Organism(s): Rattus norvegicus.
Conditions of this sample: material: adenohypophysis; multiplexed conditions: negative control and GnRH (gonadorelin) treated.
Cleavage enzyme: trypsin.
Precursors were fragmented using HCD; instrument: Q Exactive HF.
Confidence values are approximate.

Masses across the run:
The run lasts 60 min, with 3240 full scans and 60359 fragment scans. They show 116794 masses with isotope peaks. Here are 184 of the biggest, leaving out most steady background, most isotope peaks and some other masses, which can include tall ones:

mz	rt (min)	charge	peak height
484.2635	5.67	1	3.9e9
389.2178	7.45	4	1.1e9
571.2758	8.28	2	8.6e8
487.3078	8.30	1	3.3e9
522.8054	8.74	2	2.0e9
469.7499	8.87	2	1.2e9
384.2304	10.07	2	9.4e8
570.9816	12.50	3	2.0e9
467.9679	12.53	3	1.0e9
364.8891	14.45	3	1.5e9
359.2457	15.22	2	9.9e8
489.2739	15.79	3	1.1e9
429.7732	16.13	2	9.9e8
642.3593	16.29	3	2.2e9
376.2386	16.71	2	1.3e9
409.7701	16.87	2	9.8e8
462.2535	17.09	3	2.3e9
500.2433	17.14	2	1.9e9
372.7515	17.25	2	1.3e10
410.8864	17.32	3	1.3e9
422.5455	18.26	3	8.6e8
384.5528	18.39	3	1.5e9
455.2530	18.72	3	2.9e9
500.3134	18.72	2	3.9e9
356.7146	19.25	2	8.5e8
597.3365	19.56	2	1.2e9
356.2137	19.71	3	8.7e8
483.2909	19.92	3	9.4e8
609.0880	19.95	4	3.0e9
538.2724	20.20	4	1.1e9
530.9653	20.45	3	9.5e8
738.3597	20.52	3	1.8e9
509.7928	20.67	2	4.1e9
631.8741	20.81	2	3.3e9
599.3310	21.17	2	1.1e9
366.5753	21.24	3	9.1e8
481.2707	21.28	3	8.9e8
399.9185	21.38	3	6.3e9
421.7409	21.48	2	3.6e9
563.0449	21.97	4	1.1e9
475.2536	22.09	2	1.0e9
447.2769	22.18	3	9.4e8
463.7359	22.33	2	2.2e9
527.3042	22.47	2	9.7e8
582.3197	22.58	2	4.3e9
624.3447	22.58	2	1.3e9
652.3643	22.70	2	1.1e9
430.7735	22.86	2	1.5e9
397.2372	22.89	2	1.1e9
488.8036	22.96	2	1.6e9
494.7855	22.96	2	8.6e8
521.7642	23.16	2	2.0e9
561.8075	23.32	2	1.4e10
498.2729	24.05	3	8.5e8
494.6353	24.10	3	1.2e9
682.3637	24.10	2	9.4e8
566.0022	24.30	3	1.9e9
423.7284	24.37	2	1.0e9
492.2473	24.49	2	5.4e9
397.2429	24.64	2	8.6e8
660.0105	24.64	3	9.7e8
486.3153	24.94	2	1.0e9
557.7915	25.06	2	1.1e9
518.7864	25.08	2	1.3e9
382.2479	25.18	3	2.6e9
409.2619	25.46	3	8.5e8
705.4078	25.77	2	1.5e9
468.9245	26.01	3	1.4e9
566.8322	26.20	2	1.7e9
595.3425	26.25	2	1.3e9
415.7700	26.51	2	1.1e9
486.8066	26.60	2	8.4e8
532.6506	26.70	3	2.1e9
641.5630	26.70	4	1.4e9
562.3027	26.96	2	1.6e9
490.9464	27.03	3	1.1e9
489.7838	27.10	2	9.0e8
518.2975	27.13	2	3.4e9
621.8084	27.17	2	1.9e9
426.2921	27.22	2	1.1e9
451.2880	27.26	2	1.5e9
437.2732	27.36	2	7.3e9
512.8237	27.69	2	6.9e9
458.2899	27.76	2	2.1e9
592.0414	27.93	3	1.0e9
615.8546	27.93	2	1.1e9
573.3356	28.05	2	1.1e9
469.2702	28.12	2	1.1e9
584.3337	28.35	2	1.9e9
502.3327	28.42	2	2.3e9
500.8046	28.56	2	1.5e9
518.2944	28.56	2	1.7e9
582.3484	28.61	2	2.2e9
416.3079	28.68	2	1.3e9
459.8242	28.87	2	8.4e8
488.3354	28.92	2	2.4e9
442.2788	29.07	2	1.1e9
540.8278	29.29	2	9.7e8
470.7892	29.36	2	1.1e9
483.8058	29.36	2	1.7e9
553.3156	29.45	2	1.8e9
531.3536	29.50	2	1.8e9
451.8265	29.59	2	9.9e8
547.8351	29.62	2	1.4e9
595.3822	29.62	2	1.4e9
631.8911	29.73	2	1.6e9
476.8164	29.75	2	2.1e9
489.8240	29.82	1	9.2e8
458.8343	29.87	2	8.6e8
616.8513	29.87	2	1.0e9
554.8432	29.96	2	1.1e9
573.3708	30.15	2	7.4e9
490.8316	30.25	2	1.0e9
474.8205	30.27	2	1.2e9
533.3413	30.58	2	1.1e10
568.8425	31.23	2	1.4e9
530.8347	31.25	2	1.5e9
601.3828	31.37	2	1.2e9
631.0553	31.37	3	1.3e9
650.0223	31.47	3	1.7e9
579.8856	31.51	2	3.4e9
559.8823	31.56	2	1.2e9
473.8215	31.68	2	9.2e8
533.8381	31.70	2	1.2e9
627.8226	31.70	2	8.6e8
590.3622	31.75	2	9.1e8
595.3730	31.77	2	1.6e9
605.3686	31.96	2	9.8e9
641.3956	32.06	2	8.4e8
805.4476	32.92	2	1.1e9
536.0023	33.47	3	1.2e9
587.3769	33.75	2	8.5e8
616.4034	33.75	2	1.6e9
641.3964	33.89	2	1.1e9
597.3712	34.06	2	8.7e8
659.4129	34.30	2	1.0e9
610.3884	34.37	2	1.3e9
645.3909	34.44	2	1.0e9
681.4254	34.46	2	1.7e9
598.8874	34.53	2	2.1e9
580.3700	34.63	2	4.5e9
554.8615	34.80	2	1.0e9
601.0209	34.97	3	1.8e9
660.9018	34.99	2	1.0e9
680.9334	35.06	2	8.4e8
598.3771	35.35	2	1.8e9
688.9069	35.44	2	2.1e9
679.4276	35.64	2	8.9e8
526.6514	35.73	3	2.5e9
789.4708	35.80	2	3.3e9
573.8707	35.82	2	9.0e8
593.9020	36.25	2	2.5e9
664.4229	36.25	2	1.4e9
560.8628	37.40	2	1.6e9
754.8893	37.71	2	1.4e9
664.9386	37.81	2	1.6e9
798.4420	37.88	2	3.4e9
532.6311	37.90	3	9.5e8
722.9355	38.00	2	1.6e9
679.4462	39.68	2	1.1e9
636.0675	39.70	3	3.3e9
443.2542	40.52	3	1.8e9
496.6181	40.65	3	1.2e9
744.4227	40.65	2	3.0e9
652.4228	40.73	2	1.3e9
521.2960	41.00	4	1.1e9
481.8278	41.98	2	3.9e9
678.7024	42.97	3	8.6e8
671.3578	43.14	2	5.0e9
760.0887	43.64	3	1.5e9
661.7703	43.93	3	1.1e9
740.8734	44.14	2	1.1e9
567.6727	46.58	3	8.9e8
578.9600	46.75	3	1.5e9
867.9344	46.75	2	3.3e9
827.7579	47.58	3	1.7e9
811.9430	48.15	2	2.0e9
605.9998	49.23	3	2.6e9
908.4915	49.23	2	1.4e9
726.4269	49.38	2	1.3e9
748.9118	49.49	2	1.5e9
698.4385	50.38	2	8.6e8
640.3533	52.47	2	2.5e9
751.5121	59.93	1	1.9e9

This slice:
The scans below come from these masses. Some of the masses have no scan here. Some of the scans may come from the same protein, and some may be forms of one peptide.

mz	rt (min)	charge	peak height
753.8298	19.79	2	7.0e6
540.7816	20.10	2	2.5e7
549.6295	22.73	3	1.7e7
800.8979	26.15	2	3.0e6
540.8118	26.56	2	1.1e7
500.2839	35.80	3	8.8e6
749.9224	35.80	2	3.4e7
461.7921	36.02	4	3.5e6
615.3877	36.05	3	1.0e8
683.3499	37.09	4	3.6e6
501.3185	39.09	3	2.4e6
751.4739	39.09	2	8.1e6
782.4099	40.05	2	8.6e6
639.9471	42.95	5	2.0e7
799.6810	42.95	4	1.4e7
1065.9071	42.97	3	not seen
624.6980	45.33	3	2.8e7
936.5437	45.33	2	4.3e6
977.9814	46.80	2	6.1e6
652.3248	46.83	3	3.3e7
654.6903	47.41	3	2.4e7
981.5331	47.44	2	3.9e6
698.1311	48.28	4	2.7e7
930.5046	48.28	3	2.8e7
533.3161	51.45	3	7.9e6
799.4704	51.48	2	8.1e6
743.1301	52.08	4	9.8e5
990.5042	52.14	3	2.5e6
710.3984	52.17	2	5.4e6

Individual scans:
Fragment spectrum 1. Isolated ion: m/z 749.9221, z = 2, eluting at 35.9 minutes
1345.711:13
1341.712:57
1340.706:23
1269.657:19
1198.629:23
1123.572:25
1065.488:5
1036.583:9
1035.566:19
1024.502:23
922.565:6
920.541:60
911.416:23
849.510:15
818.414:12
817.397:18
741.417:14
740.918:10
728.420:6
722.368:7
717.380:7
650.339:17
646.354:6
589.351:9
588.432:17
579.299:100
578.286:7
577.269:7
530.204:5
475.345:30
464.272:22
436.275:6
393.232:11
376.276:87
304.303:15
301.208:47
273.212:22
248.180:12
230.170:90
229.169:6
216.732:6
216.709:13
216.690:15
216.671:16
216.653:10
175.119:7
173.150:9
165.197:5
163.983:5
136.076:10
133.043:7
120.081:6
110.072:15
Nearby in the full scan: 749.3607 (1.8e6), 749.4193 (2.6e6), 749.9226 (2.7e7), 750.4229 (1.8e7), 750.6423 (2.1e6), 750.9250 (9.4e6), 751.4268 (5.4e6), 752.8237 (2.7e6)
Matches:
* [+229.1629]-AYDATC[+57.0215]LVK[+229.1629] (prob. 0.99)
Marked peaks:
376.28,y1
475.35,y2
588.43,y3
849.51,y5
920.54,y6
1035.57,y7
1198.63,y8
301.21,b1
464.27,b2
579.30,b3
650.34,b4
911.42,b6
1024.50,b7
1123.57,b8
273.21,a1
436.28,a2
740.92,precursor-H2O²⁺
741.42,precursor-NH3²⁺
133.04,immonium C(cam)
136.08,immonium Y
230.17,cleaved tag

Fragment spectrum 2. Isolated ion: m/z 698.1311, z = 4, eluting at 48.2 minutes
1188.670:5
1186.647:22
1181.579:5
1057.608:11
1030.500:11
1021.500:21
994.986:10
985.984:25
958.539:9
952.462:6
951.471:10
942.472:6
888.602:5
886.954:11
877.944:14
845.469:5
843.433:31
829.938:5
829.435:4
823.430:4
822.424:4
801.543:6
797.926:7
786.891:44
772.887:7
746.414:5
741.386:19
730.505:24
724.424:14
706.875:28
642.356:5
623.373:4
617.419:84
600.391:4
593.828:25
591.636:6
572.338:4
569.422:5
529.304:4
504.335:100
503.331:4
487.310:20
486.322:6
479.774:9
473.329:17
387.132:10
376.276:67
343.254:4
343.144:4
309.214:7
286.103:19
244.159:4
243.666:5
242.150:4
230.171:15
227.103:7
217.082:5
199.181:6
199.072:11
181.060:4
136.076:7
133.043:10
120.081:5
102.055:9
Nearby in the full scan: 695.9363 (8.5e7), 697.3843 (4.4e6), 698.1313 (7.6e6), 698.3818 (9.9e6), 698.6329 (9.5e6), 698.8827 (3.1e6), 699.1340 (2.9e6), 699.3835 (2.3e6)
Matches:
* [+229.1629]-FVFTPHVEPEC[+57.0215]LSESAILQK[+229.1629] (prob. 0.99)
Marked peaks:
376.28,y1
504.34,y2
617.42,y3
309.21,y3²⁺
730.51,y4
801.54,y5
623.37,b3
724.42,b4
958.54,b6
479.77,b6²⁺
1057.61,b7
529.30,b7²⁺
1186.65,b8
593.83,b8²⁺
642.36,b9²⁺
706.88,b10²⁺
786.89,b11²⁺
843.43,b12²⁺
886.95,b13²⁺
951.47,b14²⁺
994.99,b15²⁺
1030.50,b16²⁺
486.32,y2-H2O
487.31,y2-NH3
244.16,y2-NH3²⁺
600.39,y3-NH3
877.94,b13-H2O²⁺
942.47,b14-H2O²⁺
985.98,b15-H2O²⁺
1021.50,b16-H2O²⁺
199.07,internal-SE-H2O
217.08,internal-SE
227.10,internal-EP
242.15,internal-LQ
387.13,internal-PEC[+57.0215]
102.06,immonium E
120.08,immonium F
133.04,immonium C(cam)
230.17,cleaved tag

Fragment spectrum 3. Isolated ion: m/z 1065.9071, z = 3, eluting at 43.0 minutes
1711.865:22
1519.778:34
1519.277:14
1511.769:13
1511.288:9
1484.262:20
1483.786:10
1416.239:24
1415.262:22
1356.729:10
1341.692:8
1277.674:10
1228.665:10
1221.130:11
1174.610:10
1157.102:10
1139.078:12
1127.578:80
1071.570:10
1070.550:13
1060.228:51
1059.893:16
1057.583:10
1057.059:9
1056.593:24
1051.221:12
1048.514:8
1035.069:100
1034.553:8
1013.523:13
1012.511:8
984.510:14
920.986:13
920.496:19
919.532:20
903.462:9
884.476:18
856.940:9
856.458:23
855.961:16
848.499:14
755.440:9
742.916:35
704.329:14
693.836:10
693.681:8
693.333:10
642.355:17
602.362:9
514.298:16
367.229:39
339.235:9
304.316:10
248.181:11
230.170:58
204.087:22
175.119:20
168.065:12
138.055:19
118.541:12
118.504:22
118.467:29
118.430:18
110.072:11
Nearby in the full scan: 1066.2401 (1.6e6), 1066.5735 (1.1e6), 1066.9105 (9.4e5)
Matches:
* [+229.1629]-HFQLEQDK[+229.1629]PEEQTAHAFVNVLTR (prob. 0.99)
Marked peaks:
175.12,y1
602.36,y5
848.50,y7
919.53,y8
1056.59,y9
1228.67,y11
1356.73,y12
1711.87,y15
1035.07,y16²⁺
1221.13,y19²⁺
1277.67,y20²⁺
1341.69,y21²⁺
367.23,b1
514.30,b2
642.36,b3
755.44,b4
884.48,b5
1127.58,b7
742.92,b8²⁺
855.96,b10²⁺
920.50,b11²⁺
984.51,b12²⁺
1070.55,b14²⁺
1139.08,b15²⁺
1174.61,b16²⁺
1511.29,b22²⁺
339.24,a1
1059.89,precursor-H2O³⁺
1060.23,precursor-NH3³⁺
110.07,immonium H
230.17,cleaved tag
856.46,b10²⁺ M+1

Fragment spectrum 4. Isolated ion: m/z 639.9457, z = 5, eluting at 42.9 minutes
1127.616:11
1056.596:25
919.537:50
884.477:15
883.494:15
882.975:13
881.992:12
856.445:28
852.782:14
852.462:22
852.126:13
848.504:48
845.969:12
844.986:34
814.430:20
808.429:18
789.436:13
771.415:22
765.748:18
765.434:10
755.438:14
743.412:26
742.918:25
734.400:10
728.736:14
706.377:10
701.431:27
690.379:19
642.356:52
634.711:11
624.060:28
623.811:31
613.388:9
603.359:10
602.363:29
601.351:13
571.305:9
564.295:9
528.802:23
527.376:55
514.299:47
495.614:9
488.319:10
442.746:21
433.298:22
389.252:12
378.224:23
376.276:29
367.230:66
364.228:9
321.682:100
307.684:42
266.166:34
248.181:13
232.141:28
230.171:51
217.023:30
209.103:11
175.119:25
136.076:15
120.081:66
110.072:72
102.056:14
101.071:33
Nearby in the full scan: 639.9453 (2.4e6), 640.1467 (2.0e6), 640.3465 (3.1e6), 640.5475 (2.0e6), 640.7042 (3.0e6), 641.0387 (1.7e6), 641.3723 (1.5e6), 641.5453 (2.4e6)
Same neutral mass as scan 3, in a different charge state and at about the same time. Recurring here: that scan's b4, b5, b8²⁺, y1, y5, y7, y8 and y9.
Matches:
* [+229.1629]-HFQLEQDK[+229.1629]PEEQTAHAFVNVLTR (prob. 0.99)
Marked peaks:
175.12,y1
389.25,y3
488.32,y4
602.36,y5
701.43,y6
848.50,y7
919.54,y8
1056.60,y9
528.80,y9²⁺
856.45,y15²⁺
690.38,y16³⁺
771.42,y18³⁺
814.43,y19³⁺
852.13,y20³⁺
367.23,b1
514.30,b2
642.36,b3
321.68,b3²⁺
755.44,b4
378.22,b4²⁺
884.48,b5
442.75,b5²⁺
742.92,b8²⁺
495.61,b8³⁺
734.40,b8-NH3²⁺
209.10,internal-AH
601.35,internal-QDK[+229.1629]
101.07,immonium Q
102.06,immonium E
110.07,immonium H
120.08,immonium F
230.17,cleaved tag
852.46,y20³⁺ M+1

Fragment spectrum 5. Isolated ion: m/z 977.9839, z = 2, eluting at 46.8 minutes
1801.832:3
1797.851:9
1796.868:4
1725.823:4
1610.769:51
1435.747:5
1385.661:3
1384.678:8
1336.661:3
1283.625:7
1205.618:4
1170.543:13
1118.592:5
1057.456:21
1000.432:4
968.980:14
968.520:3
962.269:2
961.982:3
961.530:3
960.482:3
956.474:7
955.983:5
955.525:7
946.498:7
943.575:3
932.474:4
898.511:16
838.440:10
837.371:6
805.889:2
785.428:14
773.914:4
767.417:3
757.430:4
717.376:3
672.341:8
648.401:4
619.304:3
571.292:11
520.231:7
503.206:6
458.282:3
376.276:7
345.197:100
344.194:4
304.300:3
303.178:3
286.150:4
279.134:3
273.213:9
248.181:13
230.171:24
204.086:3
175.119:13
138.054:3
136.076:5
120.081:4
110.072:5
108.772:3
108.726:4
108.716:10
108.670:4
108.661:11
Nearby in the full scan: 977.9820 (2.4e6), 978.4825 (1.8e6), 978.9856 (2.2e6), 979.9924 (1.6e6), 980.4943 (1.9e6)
Matches:
* [+229.1629]-DPETLLGYSMVGC[+57.0215]QR (prob. 0.99)
Marked peaks:
175.12,y1
303.18,y2
520.23,y4
619.30,y5
837.37,y7
1000.43,y8
1057.46,y9
1170.54,y10
1283.63,y11
1384.68,y12
1610.77,y14
805.89,y14²⁺
345.20,b1
571.29,b3
672.34,b4
785.43,b5
898.51,b6
955.53,b7
1118.59,b8
1205.62,b9
1336.66,b10
1435.75,b11
286.15,y2-NH3
503.21,y4-NH3
767.42,b5-H2O
757.43,a5
968.98,precursor-H2O²⁺
136.08,immonium Y
230.17,cleaved tag

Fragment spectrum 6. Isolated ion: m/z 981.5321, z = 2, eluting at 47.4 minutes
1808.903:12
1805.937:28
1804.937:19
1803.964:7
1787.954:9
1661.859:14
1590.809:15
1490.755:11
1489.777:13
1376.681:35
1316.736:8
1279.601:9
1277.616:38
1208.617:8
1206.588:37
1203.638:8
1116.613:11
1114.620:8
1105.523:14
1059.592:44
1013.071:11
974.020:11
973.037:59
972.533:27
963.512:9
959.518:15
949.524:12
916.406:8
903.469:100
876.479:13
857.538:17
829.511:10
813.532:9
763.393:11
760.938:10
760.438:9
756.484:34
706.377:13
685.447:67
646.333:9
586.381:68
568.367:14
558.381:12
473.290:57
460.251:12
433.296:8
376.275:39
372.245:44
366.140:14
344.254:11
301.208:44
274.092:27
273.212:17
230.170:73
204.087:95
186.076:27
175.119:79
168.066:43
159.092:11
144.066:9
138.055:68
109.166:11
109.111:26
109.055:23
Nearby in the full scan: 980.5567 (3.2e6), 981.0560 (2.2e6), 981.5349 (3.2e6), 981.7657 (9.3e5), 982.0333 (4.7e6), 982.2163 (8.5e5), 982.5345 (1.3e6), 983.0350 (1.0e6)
Matches:
* [+229.1629]-AATIVATSDGSLWGLDR (prob. 0.99)
Marked peaks:
175.12,y1
460.25,y4
646.33,y5
903.47,y8
1105.52,y10
1206.59,y11
1277.62,y12
1376.68,y13
1489.78,y14
1590.81,y15
1661.86,y16
301.21,b1
372.25,b2
473.29,b3
586.38,b4
685.45,b5
756.48,b6
857.54,b7
1059.59,b9
1116.61,b10
1203.64,b11
1316.74,b12
1787.95,b16
568.37,b4-H2O
273.21,a1
344.25,a2
558.38,a4
972.53,precursor-H2O²⁺
159.09,immonium W
230.17,cleaved tag
973.04,precursor-H2O²⁺ M+1

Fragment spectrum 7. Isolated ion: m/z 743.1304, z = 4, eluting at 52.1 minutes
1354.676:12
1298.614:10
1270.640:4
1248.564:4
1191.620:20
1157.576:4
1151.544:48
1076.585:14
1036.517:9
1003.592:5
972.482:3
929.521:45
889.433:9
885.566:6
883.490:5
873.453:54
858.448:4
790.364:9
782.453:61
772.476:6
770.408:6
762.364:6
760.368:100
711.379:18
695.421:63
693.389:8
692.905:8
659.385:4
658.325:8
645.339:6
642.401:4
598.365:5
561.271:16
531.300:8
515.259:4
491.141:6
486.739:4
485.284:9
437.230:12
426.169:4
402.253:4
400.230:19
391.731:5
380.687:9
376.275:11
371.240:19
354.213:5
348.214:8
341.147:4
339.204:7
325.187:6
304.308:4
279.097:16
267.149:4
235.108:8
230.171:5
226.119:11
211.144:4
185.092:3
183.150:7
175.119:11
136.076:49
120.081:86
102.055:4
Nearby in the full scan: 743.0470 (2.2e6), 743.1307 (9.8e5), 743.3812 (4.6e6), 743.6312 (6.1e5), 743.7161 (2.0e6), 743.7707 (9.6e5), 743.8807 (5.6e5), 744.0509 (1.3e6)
Matches:
* [+229.1629]-M[+15.9949]YSYVTEELPQLINANFPVDPQR (prob. 0.99)
Marked peaks:
175.12,y1
400.23,y3
515.26,y4
711.38,y6
858.45,y7
972.48,y8
1157.58,y10
790.36,b4
889.43,b5
1248.56,b8
339.20,internal-LPQ
341.15,internal-DPQ
102.06,immonium E
120.08,immonium F
136.08,immonium Y
230.17,cleaved tag

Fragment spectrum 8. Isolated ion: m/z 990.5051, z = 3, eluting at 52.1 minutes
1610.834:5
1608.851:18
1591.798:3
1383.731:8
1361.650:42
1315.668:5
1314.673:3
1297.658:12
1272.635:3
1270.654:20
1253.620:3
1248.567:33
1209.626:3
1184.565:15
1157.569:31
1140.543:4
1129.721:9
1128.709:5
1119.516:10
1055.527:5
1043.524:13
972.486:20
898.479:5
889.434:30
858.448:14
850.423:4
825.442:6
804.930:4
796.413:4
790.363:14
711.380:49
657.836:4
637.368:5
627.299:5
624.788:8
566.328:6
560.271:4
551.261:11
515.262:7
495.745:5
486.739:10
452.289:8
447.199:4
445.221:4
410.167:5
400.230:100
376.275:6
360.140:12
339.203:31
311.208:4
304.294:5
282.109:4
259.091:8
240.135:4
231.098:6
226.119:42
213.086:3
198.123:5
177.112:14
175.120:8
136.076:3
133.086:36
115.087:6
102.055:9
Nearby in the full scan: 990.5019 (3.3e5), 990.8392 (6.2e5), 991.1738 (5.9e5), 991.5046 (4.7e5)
The same neutral mass as scan 7, in a different charge state and at about the same time. Recurring here: scan 7's b8, y1, y3, y4, y6, y7, y8 and y10.
Matches:
* [+229.1629]-M[+15.9949]YSYVTEELPQLINANFPVDPQR (prob. 0.99)
Marked peaks:
175.12,y1
400.23,y3
515.26,y4
711.38,y6
858.45,y7
972.49,y8
1043.52,y9
1157.57,y10
1270.65,y11
1383.73,y12
1608.85,y14
804.93,y14²⁺
627.30,b3
790.36,b4
889.43,b5
1119.52,b7
1248.57,b8
1361.65,b9
1140.54,y10-NH3
1253.62,y11-NH3
796.41,y14-NH3²⁺
1055.53,b7-CH4SO
1184.57,b8-CH4SO
1297.66,b9-CH4SO
198.12,internal-PQ-CO
213.09,internal-DP
226.12,internal-PQ
231.10,internal-TE
259.09,internal-EE
339.20,internal-LPQ
360.14,internal-TEE
447.20,internal-NANF
452.29,internal-LPQL
566.33,internal-PQLIN
637.37,internal-PQLINA
102.06,immonium E
136.08,immonium Y

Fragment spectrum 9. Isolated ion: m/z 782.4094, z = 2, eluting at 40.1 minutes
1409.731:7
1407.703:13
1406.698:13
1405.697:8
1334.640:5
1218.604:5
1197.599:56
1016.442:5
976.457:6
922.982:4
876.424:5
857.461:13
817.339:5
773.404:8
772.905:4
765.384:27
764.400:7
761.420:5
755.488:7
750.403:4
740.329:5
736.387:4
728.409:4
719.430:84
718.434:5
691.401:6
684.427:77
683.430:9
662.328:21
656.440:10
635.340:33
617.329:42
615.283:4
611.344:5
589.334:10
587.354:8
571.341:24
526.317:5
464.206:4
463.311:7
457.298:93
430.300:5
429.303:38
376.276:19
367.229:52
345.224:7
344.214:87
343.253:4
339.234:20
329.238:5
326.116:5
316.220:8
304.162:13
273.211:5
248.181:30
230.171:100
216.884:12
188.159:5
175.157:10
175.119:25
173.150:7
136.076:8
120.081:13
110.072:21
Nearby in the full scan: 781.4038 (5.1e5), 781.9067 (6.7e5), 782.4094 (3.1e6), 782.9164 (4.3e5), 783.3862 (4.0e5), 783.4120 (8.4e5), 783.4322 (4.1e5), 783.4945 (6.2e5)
Matches:
* [+229.1629]-HPFILMYEER (prob. 0.90)
Marked peaks:
175.12,y1
304.16,y2
1197.60,y9
367.23,b1
339.23,a1
773.40,precursor-H2O²⁺
110.07,immonium H
120.08,immonium F
136.08,immonium Y
230.17,cleaved tag

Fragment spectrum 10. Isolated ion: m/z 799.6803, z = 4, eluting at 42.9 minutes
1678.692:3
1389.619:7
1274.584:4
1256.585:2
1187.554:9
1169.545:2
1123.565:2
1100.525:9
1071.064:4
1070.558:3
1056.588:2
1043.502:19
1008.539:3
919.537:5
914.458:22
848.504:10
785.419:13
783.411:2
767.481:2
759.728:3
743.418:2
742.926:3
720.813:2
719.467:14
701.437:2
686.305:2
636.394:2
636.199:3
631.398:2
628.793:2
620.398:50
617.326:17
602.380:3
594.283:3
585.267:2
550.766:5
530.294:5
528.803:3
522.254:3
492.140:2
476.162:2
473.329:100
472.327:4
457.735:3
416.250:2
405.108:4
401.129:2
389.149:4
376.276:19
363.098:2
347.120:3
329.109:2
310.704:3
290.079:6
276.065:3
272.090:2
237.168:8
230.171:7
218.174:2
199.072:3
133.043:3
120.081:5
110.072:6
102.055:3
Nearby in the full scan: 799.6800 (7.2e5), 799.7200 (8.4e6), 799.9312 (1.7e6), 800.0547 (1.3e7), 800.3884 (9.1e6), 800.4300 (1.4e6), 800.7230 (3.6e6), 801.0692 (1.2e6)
Same neutral mass as scan 4, at another charge and at about the same time. Shared peaks include that scan's b8²⁺, y6, y7, y8, y9 and y9²⁺.
Matches:
* [+229.1629]-HFQLEQDK[+229.1629]PEEQTAHAFVNVLTR (prob. 0.60)
Marked peaks:
701.44,y6
848.50,y7
919.54,y8
1056.59,y9
528.80,y9²⁺
742.93,b8²⁺
1070.56,b14²⁺
759.73,b15³⁺
783.41,b16³⁺
102.06,immonium E
110.07,immonium H
120.08,immonium F
230.17,cleaved tag
1071.06,b14²⁺ M+1
Probable co-eluting peptide: [+229.1629]-WNSPAEEGSSDC[+57.0215]EVFPK[+229.1629] [z=3] - y1 376.28, y2 473.33, b2 530.29, b3 617.33, y3 620.40, y4 719.47, b5 785.42, b6 914.46, y6 1008.54, b7 1043.50, b8 1100.53, y7 1123.57, b9 1187.55, b10 1274.58, b11 1389.62, b13 1678.69

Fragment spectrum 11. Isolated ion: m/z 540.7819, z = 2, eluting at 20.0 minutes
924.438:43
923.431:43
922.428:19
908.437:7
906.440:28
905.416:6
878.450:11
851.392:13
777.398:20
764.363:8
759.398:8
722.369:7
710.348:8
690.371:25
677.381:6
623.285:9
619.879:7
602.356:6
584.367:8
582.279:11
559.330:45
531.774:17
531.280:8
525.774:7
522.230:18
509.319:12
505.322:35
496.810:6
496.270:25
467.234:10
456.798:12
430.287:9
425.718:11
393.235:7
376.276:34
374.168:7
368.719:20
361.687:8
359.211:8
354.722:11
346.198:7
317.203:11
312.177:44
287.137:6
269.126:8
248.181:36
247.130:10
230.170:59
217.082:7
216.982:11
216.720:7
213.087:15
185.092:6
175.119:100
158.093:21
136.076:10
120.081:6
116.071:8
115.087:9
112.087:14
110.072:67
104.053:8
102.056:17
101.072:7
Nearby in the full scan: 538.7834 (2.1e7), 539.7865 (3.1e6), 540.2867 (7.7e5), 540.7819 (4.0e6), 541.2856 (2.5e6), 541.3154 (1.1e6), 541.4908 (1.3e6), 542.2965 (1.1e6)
Matches:
* [+229.1629]-SLEMSER (prob. 0.98)
Marked peaks:
175.12,y1
522.23,y4
764.36,y6
317.20,b1
430.29,b2
559.33,b3
690.37,b4
777.40,b5
906.44,b6
158.09,y1-NH3
287.14,y2-NH3
374.17,y3-NH3
759.40,b5-H2O
878.45,a6
531.77,precursor-H2O²⁺
102.06,immonium E
104.05,immonium M
112.09,immonium R-NH3
230.17,cleaved tag

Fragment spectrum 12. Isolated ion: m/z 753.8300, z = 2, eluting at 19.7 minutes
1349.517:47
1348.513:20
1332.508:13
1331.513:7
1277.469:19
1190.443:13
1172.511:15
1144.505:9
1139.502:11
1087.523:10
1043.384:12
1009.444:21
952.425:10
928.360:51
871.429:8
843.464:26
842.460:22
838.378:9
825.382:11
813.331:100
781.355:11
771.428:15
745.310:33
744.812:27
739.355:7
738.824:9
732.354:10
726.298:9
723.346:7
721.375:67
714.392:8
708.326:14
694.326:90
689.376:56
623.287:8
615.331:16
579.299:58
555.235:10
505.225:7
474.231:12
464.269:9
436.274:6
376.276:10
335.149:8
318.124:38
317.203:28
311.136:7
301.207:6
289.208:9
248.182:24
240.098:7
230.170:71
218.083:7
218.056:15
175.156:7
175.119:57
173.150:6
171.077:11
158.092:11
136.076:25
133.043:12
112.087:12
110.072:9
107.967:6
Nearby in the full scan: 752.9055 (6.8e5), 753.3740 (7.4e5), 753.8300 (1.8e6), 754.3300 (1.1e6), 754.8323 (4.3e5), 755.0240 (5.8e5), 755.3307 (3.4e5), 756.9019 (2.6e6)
Matches:
* [+229.1629]-SFDDSGNGYC[+57.0215]R (prob. 0.99)
Marked peaks:
175.12,y1
335.15,y2
555.24,y4
726.30,y6
813.33,y7
928.36,y8
1043.38,y9
317.20,b1
464.27,b2
579.30,b3
694.33,b4
781.36,b5
838.38,b6
952.43,b7
1009.44,b8
1172.51,b9
158.09,y1-NH3
318.12,y2-NH3
289.21,a1
436.27,a2
1144.51,a9
745.31,precursor-NH3²⁺
112.09,immonium R-NH3
133.04,immonium C(cam)
136.08,immonium Y
230.17,cleaved tag

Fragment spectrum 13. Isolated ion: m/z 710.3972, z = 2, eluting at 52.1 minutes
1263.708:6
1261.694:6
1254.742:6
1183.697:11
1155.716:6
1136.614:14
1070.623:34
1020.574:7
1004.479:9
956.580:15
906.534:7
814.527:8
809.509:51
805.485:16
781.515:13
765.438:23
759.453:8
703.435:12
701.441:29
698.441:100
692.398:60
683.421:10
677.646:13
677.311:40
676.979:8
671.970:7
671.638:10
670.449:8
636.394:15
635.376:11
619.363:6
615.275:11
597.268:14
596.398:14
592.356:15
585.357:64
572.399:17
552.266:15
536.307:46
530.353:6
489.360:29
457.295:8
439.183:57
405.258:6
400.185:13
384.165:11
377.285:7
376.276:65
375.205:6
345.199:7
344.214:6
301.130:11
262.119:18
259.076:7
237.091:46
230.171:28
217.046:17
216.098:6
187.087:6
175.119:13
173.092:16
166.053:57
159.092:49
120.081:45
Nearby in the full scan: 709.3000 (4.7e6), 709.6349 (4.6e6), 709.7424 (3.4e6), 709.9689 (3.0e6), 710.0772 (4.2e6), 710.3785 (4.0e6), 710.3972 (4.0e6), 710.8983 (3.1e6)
Matches:
* [+229.1629]-LGPVGGVFNLAM[+15.9949] (prob. 0.99)
Marked peaks:
166.05,y1
237.09,y2
596.40,b4
809.51,b7
956.58,b8
1070.62,b9
1183.70,b10
1254.74,b11
173.09,y2-CH4SO
781.52,a7
1155.72,a10
375.21,internal-FNL
120.08,immonium F
230.17,cleaved tag

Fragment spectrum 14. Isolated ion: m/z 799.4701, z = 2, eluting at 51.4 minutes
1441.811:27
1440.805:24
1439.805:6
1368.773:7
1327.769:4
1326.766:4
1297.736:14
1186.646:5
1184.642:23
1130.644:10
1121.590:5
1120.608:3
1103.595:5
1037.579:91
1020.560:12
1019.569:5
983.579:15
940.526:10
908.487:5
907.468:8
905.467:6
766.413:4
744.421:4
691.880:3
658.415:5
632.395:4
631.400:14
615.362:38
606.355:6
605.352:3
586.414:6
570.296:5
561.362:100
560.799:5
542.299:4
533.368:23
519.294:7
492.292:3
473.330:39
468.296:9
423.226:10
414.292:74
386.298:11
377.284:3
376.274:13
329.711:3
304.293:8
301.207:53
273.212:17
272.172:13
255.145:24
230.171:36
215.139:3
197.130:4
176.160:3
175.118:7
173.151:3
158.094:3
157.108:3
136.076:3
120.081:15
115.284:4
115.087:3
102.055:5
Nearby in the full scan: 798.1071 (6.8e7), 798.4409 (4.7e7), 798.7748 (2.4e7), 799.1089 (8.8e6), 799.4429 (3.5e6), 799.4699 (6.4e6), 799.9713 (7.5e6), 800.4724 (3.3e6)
Matches:
* [+229.1629]-ALFPPVEFPVPR (prob. 0.99)
Marked peaks:
175.12,y1
272.17,y2
468.30,y4
615.36,y5
940.53,y8
1037.58,y9
519.29,y9²⁺
1184.64,y10
1297.74,y11
301.21,b1
414.29,b2
561.36,b3
658.42,b4
983.58,b7
1130.64,b8
1326.77,b10
157.11,y1-H2O
158.09,y1-NH3
255.15,y2-NH3
1019.57,y9-H2O
1020.56,y9-NH3
273.21,a1
386.30,a2
533.37,a3
197.13,internal-PV
423.23,internal-PPVE
570.30,internal-PPVEF
102.06,immonium E
120.08,immonium F
230.17,cleaved tag
1327.77,b10 M+1

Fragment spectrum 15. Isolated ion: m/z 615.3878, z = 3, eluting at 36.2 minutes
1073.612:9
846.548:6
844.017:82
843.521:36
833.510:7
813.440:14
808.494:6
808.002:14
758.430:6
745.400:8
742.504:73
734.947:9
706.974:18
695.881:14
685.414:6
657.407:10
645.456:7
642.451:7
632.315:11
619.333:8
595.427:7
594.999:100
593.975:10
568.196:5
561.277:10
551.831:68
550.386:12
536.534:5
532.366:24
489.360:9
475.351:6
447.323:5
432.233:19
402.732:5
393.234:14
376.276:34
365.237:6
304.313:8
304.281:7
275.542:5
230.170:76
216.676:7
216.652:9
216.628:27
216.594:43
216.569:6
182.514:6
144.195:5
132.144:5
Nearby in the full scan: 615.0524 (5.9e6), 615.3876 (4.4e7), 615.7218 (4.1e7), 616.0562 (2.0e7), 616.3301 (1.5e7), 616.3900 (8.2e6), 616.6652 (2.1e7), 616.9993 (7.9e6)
Matches:
* [+229.1629]-SDEALK[+229.1629]PLGVK[+229.1629] (prob. 0.99)
Marked peaks:
376.28,y1
475.35,y2
532.37,y3
645.46,y4
742.50,y5
550.39,y6²⁺
642.45,y8²⁺
706.97,y9²⁺
432.23,b2
561.28,b3
632.32,b4
745.40,b5
551.83,b6²⁺
685.41,b9²⁺
734.95,b10²⁺
230.17,cleaved tag

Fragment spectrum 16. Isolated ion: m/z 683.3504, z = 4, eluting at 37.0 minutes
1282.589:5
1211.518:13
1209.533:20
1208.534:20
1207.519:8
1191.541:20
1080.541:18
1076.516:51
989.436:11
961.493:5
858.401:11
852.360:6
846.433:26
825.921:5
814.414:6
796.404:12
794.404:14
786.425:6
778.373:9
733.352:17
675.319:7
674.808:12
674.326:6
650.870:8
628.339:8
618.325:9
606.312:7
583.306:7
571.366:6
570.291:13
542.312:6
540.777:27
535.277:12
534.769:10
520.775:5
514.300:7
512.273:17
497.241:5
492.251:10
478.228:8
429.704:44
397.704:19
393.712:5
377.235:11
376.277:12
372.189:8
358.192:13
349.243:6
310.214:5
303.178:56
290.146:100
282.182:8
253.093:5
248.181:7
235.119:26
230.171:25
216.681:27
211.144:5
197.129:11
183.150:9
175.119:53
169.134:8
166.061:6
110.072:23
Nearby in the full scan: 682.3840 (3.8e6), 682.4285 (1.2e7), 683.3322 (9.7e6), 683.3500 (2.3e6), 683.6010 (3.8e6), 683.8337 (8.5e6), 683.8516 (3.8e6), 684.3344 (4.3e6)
Matches:
* [+229.1629]-SAM[+15.9949]AHDPIAPVLSDPHLDTVDQR (prob. 0.99)
Marked peaks:
175.12,y1
303.18,y2
618.33,y5
733.35,y6
846.43,y7
492.25,y8²⁺
1080.54,y9
540.78,y9²⁺
1282.59,y11
796.40,y14²⁺
535.28,b3
606.31,b4
372.19,b5²⁺
858.40,b6
429.70,b6²⁺
478.23,b7²⁺
534.77,b8²⁺
570.29,b9²⁺
825.92,b14²⁺
542.31,b4-CH4SO
794.40,b6-CH4SO
282.18,internal-PIA
310.21,internal-PVL
512.27,internal-PVLSD
110.07,immonium H
230.17,cleaved tag
Probable co-eluting peptide: [+229.1629]-FHNWFDDR [z=2] - y2 290.15, b2 514.30, b3 628.34, y6 852.36, b5 961.49, b6 1076.52, b7 1191.54

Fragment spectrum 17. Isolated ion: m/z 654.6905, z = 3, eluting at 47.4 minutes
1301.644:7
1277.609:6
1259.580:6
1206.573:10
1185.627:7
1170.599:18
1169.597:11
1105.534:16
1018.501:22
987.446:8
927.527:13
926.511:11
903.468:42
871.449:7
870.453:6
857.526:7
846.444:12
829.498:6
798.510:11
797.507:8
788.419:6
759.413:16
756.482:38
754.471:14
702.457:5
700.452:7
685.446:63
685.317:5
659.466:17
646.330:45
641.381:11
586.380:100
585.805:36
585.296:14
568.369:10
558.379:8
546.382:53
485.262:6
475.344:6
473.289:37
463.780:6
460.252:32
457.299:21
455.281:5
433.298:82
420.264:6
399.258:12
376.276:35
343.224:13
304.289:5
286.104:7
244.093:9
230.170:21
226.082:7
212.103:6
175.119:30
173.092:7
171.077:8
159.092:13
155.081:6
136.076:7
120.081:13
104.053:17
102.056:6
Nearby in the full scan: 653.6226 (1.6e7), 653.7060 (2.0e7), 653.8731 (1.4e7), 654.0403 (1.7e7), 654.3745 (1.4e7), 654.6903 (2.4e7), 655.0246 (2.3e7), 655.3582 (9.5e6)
Same neutral mass as scan 6, at another charge and at about the same time. Recurring here: scan 6's b7, y1, y4, y5, y8, y10, y11 and y12.
Matches:
* [+229.1629]-AATIVATSDGSLWGLDR (prob. 0.99)
Marked peaks:
175.12,y1
460.25,y4
646.33,y5
759.41,y6
846.44,y7
903.47,y8
1018.50,y9
1105.53,y10
1206.57,y11
1277.61,y12
473.29,b3
586.38,b4
685.45,b5
756.48,b6
857.53,b7
455.28,b3-H2O
568.37,b4-H2O
1185.63,b11-H2O
558.38,a4
155.08,internal-AT-H2O
173.09,internal-AT
159.09,immonium W
230.17,cleaved tag
Probable co-eluting peptide: [+229.1629]-NLPSLGDNEMLIGK[+229.1629] [z=3] - y1 376.28, y2 433.30, b2 457.30, y3 546.38, b4 641.38, y4 659.47, b5 754.47, b7 926.51, b9 1169.60

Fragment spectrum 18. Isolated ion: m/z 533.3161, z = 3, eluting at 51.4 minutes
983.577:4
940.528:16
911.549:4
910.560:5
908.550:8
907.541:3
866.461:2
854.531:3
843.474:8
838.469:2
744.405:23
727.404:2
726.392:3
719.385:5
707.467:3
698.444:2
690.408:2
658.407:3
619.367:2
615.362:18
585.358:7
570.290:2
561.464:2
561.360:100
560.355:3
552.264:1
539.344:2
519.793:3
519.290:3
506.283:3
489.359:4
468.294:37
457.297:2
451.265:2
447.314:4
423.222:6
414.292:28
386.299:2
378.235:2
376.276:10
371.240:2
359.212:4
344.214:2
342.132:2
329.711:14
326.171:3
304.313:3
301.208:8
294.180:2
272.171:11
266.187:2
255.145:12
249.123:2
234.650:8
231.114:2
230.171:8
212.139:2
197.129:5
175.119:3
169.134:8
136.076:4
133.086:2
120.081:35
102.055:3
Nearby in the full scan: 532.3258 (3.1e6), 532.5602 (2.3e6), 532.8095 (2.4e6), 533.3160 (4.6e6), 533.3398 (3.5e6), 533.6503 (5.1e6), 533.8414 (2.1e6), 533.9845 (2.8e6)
Same neutral mass as scan 14, at another charge and at about the same time. Recurring here: scan 14's b4, b7, y1, y2, y4, y5, y8 and y9²⁺.
Matches:
* [+229.1629]-ALFPPVEFPVPR (prob. 0.99)
Marked peaks:
175.12,y1
272.17,y2
371.24,y3
468.29,y4
234.65,y4²⁺
615.36,y5
744.41,y6
843.47,y7
940.53,y8
519.29,y9²⁺
301.21,b1
414.29,b2
561.36,b3
658.41,b4
854.53,b6
983.58,b7
255.15,y2-NH3
451.27,y4-NH3
726.39,y6-H2O
386.30,a2
169.13,internal-PV-CO
197.13,internal-PV
294.18,internal-PPV
326.17,internal-PVE
423.22,internal-PPVE
570.29,internal-PPVEF
102.06,immonium E
120.08,immonium F
230.17,cleaved tag
519.79,y9²⁺ M+1

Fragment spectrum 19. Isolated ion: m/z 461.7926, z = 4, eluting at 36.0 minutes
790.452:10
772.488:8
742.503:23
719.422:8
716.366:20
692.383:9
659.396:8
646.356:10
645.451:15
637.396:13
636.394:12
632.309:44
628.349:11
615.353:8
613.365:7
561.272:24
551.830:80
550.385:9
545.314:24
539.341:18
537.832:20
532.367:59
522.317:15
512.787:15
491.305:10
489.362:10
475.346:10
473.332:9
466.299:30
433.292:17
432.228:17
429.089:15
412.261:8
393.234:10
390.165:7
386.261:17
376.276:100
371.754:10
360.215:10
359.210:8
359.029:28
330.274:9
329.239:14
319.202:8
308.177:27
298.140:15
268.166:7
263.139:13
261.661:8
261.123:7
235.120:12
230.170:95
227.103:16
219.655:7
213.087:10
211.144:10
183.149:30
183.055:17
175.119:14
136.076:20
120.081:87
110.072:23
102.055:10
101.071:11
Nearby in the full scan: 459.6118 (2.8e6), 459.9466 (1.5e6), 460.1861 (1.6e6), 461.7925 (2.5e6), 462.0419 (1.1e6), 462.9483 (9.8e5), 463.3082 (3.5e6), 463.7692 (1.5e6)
Same neutral mass as scan 15, in a different charge state and at about the same time. Recurring here: that scan's b4, b6²⁺, y1, y2, y3, y4, y5 and y6²⁺.
Matches:
* [+229.1629]-SDEALK[+229.1629]PLGVK[+229.1629] (prob. 0.99)
Marked peaks:
376.28,y1
475.35,y2
532.37,y3
645.45,y4
742.50,y5
371.75,y5²⁺
550.39,y6²⁺
432.23,b2
561.27,b3
632.31,b4
551.83,b6²⁺
268.17,internal-PLG
102.06,immonium E
230.17,cleaved tag

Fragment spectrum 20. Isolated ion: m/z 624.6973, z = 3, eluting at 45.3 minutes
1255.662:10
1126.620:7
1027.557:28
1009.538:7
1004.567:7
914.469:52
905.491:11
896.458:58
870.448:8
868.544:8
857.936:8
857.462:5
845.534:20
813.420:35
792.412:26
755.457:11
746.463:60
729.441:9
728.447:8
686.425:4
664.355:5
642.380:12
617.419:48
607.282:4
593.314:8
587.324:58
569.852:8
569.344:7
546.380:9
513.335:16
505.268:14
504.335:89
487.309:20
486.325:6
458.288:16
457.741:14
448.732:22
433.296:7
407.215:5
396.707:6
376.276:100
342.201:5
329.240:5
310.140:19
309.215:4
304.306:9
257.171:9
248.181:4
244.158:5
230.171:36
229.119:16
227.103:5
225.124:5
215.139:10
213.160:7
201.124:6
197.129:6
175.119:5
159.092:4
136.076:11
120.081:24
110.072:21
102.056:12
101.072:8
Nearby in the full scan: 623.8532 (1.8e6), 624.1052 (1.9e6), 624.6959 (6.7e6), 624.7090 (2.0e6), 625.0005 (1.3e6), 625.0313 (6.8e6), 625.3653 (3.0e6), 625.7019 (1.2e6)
Matches:
* [+229.1629]-VEEPETLVELQK[+229.1629] (prob. 0.99)
Marked peaks:
376.28,y1
504.34,y2
617.42,y3
309.22,y3²⁺
746.46,y4
845.53,y5
329.24,b1
587.32,b3
813.42,b5
914.47,b6
1027.56,b7
1126.62,b8
1255.66,b9
486.33,y2-H2O
487.31,y2-NH3
244.16,y2-NH3²⁺
728.45,y4-H2O
729.44,y4-NH3
896.46,b6-H2O
1009.54,b7-H2O
197.13,internal-TL-H2O
201.12,internal-VE-CO
213.16,internal-LV
215.14,internal-TL
227.10,internal-EP
229.12,internal-VE
342.20,internal-LVE
101.07,immonium Q
102.06,immonium E
230.17,cleaved tag

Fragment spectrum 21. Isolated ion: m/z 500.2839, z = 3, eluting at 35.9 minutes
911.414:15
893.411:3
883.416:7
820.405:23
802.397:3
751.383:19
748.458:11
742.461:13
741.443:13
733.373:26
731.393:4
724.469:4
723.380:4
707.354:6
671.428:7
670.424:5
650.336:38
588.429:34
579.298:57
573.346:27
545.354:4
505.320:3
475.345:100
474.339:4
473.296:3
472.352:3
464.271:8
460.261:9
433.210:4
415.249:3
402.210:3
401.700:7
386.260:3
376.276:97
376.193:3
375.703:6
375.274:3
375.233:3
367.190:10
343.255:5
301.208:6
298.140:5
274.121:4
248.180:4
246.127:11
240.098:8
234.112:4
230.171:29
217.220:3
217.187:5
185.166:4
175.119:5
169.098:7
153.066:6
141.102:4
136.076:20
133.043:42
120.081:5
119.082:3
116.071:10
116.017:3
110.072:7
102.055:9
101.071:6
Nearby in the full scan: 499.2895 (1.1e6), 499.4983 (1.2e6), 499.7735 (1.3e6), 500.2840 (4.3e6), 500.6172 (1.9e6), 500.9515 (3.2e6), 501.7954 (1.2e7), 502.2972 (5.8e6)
Same neutral mass as scan 1, in a different charge state and at about the same time. The peaks in common include scan 1's b1, b2, b3, b4, b6, y1, y2 and y3.
Matches:
* [+229.1629]-AYDATC[+57.0215]LVK[+229.1629] (prob. 0.99)
Marked peaks:
376.28,y1
475.35,y2
588.43,y3
748.46,y4
301.21,b1
464.27,b2
579.30,b3
650.34,b4
751.38,b5
911.41,b6
733.37,b5-H2O
893.41,b6-H2O
883.42,a6
246.13,internal-C[+57.0215]L-CO
274.12,internal-C[+57.0215]L
133.04,immonium C(cam)
136.08,immonium Y
230.17,cleaved tag

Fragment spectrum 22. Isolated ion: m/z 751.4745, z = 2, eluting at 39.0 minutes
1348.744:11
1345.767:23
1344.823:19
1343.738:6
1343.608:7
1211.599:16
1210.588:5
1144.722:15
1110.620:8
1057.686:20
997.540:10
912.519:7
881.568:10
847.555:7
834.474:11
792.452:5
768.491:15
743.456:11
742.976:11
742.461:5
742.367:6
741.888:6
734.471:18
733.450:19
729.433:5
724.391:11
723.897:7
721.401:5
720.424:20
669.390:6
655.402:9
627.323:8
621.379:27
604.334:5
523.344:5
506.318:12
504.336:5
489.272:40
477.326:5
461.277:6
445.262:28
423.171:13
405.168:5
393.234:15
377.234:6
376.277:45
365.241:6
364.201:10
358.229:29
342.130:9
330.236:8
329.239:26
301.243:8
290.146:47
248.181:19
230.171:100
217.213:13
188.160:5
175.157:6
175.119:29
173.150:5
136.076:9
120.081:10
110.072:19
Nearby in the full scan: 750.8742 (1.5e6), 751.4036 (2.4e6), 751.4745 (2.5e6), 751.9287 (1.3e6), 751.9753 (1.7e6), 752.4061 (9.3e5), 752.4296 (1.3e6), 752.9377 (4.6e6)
Matches:
* [+229.1629]-QSPLLIGSTK[+229.1629] (prob. 0.99)
Marked peaks:
376.28,y1
477.33,y2
621.38,y4
734.47,y5
847.56,y6
1057.69,y8
1144.72,y9
358.23,b1
445.26,b2
655.40,b4
768.49,b5
881.57,b6
330.24,a1
742.46,precursor-H2O²⁺
230.17,cleaved tag

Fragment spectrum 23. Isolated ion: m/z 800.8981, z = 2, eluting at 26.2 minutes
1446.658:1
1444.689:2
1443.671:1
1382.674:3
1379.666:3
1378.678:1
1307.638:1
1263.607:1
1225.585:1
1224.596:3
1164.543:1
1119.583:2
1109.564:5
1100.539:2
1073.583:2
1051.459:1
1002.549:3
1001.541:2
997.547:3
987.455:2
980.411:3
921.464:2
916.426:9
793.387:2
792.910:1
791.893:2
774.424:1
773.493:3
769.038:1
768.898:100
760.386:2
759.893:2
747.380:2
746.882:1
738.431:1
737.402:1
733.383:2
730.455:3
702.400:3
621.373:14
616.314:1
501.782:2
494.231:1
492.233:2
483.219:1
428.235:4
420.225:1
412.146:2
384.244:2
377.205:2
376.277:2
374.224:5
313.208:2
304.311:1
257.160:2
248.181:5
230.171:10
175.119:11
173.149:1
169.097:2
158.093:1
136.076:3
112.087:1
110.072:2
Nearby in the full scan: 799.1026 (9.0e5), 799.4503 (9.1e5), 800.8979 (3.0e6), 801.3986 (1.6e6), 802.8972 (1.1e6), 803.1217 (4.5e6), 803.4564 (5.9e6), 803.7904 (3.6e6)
Matches:
* [+229.1629]-M[+15.9949]DSTNADALYVR (prob. 0.99)
Marked peaks:
175.12,y1
621.37,y5
1109.56,y10
1224.60,y11
377.21,b1
492.23,b2
980.41,b7
1051.46,b8
1164.54,b9
158.09,y1-NH3
257.16,y2-NH3
420.23,y3-NH3
428.24,b2-CH4SO
616.31,b4-CH4SO
916.43,b7-CH4SO
987.46,b8-CH4SO
1100.54,b9-CH4SO
1263.61,b10-CH4SO
768.90,precursor-CH4SO²⁺
791.89,precursor-H2O²⁺
112.09,immonium R-NH3
136.08,immonium Y
230.17,cleaved tag

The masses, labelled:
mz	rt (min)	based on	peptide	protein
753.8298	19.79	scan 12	[+229.1629]-SFDDSGNGYC[+57.0215]R	Fasn
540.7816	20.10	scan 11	[+229.1629]-SLEMSER	Prkar2a
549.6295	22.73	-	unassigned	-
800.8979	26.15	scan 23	[+229.1629]-M[+15.9949]DSTNADALYVR	Dnajc7
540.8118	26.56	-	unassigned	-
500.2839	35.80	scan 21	[+229.1629]-AYDATC[+57.0215]LVK[+229.1629]	Esd
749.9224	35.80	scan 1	[+229.1629]-AYDATC[+57.0215]LVK[+229.1629]	Esd
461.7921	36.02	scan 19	[+229.1629]-SDEALK[+229.1629]PLGVK[+229.1629]	Fasn
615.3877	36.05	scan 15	[+229.1629]-SDEALK[+229.1629]PLGVK[+229.1629]	Fasn
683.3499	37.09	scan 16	[+229.1629]-SAM[+15.9949]AHDPIAPVLSDPHLDTVDQR	Fam20b
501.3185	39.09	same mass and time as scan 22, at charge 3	[+229.1629]-QSPLLIGSTK[+229.1629]	Fasn
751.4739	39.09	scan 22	[+229.1629]-QSPLLIGSTK[+229.1629]	Fasn
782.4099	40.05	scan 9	[+229.1629]-HPFILMYEER	Map2k4
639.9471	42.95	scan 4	[+229.1629]-HFQLEQDK[+229.1629]PEEQTAHAFVNVLTR	Fasn
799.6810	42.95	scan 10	[+229.1629]-HFQLEQDK[+229.1629]PEEQTAHAFVNVLTR (uncertain)	Fasn, if the peptide is right
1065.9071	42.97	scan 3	[+229.1629]-HFQLEQDK[+229.1629]PEEQTAHAFVNVLTR	Fasn
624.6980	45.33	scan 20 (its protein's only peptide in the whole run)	[+229.1629]-VEEPETLVELQK[+229.1629]	Atpaf2 (rests on one peptide)
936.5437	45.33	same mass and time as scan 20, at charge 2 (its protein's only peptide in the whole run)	[+229.1629]-VEEPETLVELQK[+229.1629]	Atpaf2 (rests on one peptide)
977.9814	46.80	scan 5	[+229.1629]-DPETLLGYSMVGC[+57.0215]QR	Fasn
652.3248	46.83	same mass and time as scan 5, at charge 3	[+229.1629]-DPETLLGYSMVGC[+57.0215]QR	Fasn
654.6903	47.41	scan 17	[+229.1629]-AATIVATSDGSLWGLDR	Prkar2a
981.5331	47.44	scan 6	[+229.1629]-AATIVATSDGSLWGLDR	Prkar2a
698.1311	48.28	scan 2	[+229.1629]-FVFTPHVEPEC[+57.0215]LSESAILQK[+229.1629]	Fasn
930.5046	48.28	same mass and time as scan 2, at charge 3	[+229.1629]-FVFTPHVEPEC[+57.0215]LSESAILQK[+229.1629]	Fasn
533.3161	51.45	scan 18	[+229.1629]-ALFPPVEFPVPR	Fasn
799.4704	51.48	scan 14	[+229.1629]-ALFPPVEFPVPR	Fasn
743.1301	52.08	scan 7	[+229.1629]-M[+15.9949]YSYVTEELPQLINANFPVDPQR	Esd
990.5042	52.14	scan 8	[+229.1629]-M[+15.9949]YSYVTEELPQLINANFPVDPQR	Esd
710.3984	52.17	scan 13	[+229.1629]-LGPVGGVFNLAM[+15.9949]	Fasn

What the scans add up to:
- Scans 1, 7, 8 and 21: 2 peptides of S-formylglutathione hydrolase (Esd, B0BNE5). These scans cover residues 120-142 and 201-209 of its 282 residues.
- Scans 2, 3, 4, 5, 12, 13, 14, 15, 18, 19 and 22: 8 peptides of Fatty acid synthase (Fasn, P12785). These scans cover residues 123-137, 214-224, 317-326, 523-533, 814-825, 1118-1137, 1509-1531 and 1956-1967 of its 2505 residues. Scan 10 may belong here too.
- Scans 6, 11 and 17: 2 peptides of cAMP-dependent protein kinase type II-alpha regulatory subunit (Prkar2a, P12368). These scans cover residues 215-231 and 261-267 of its 401 residues.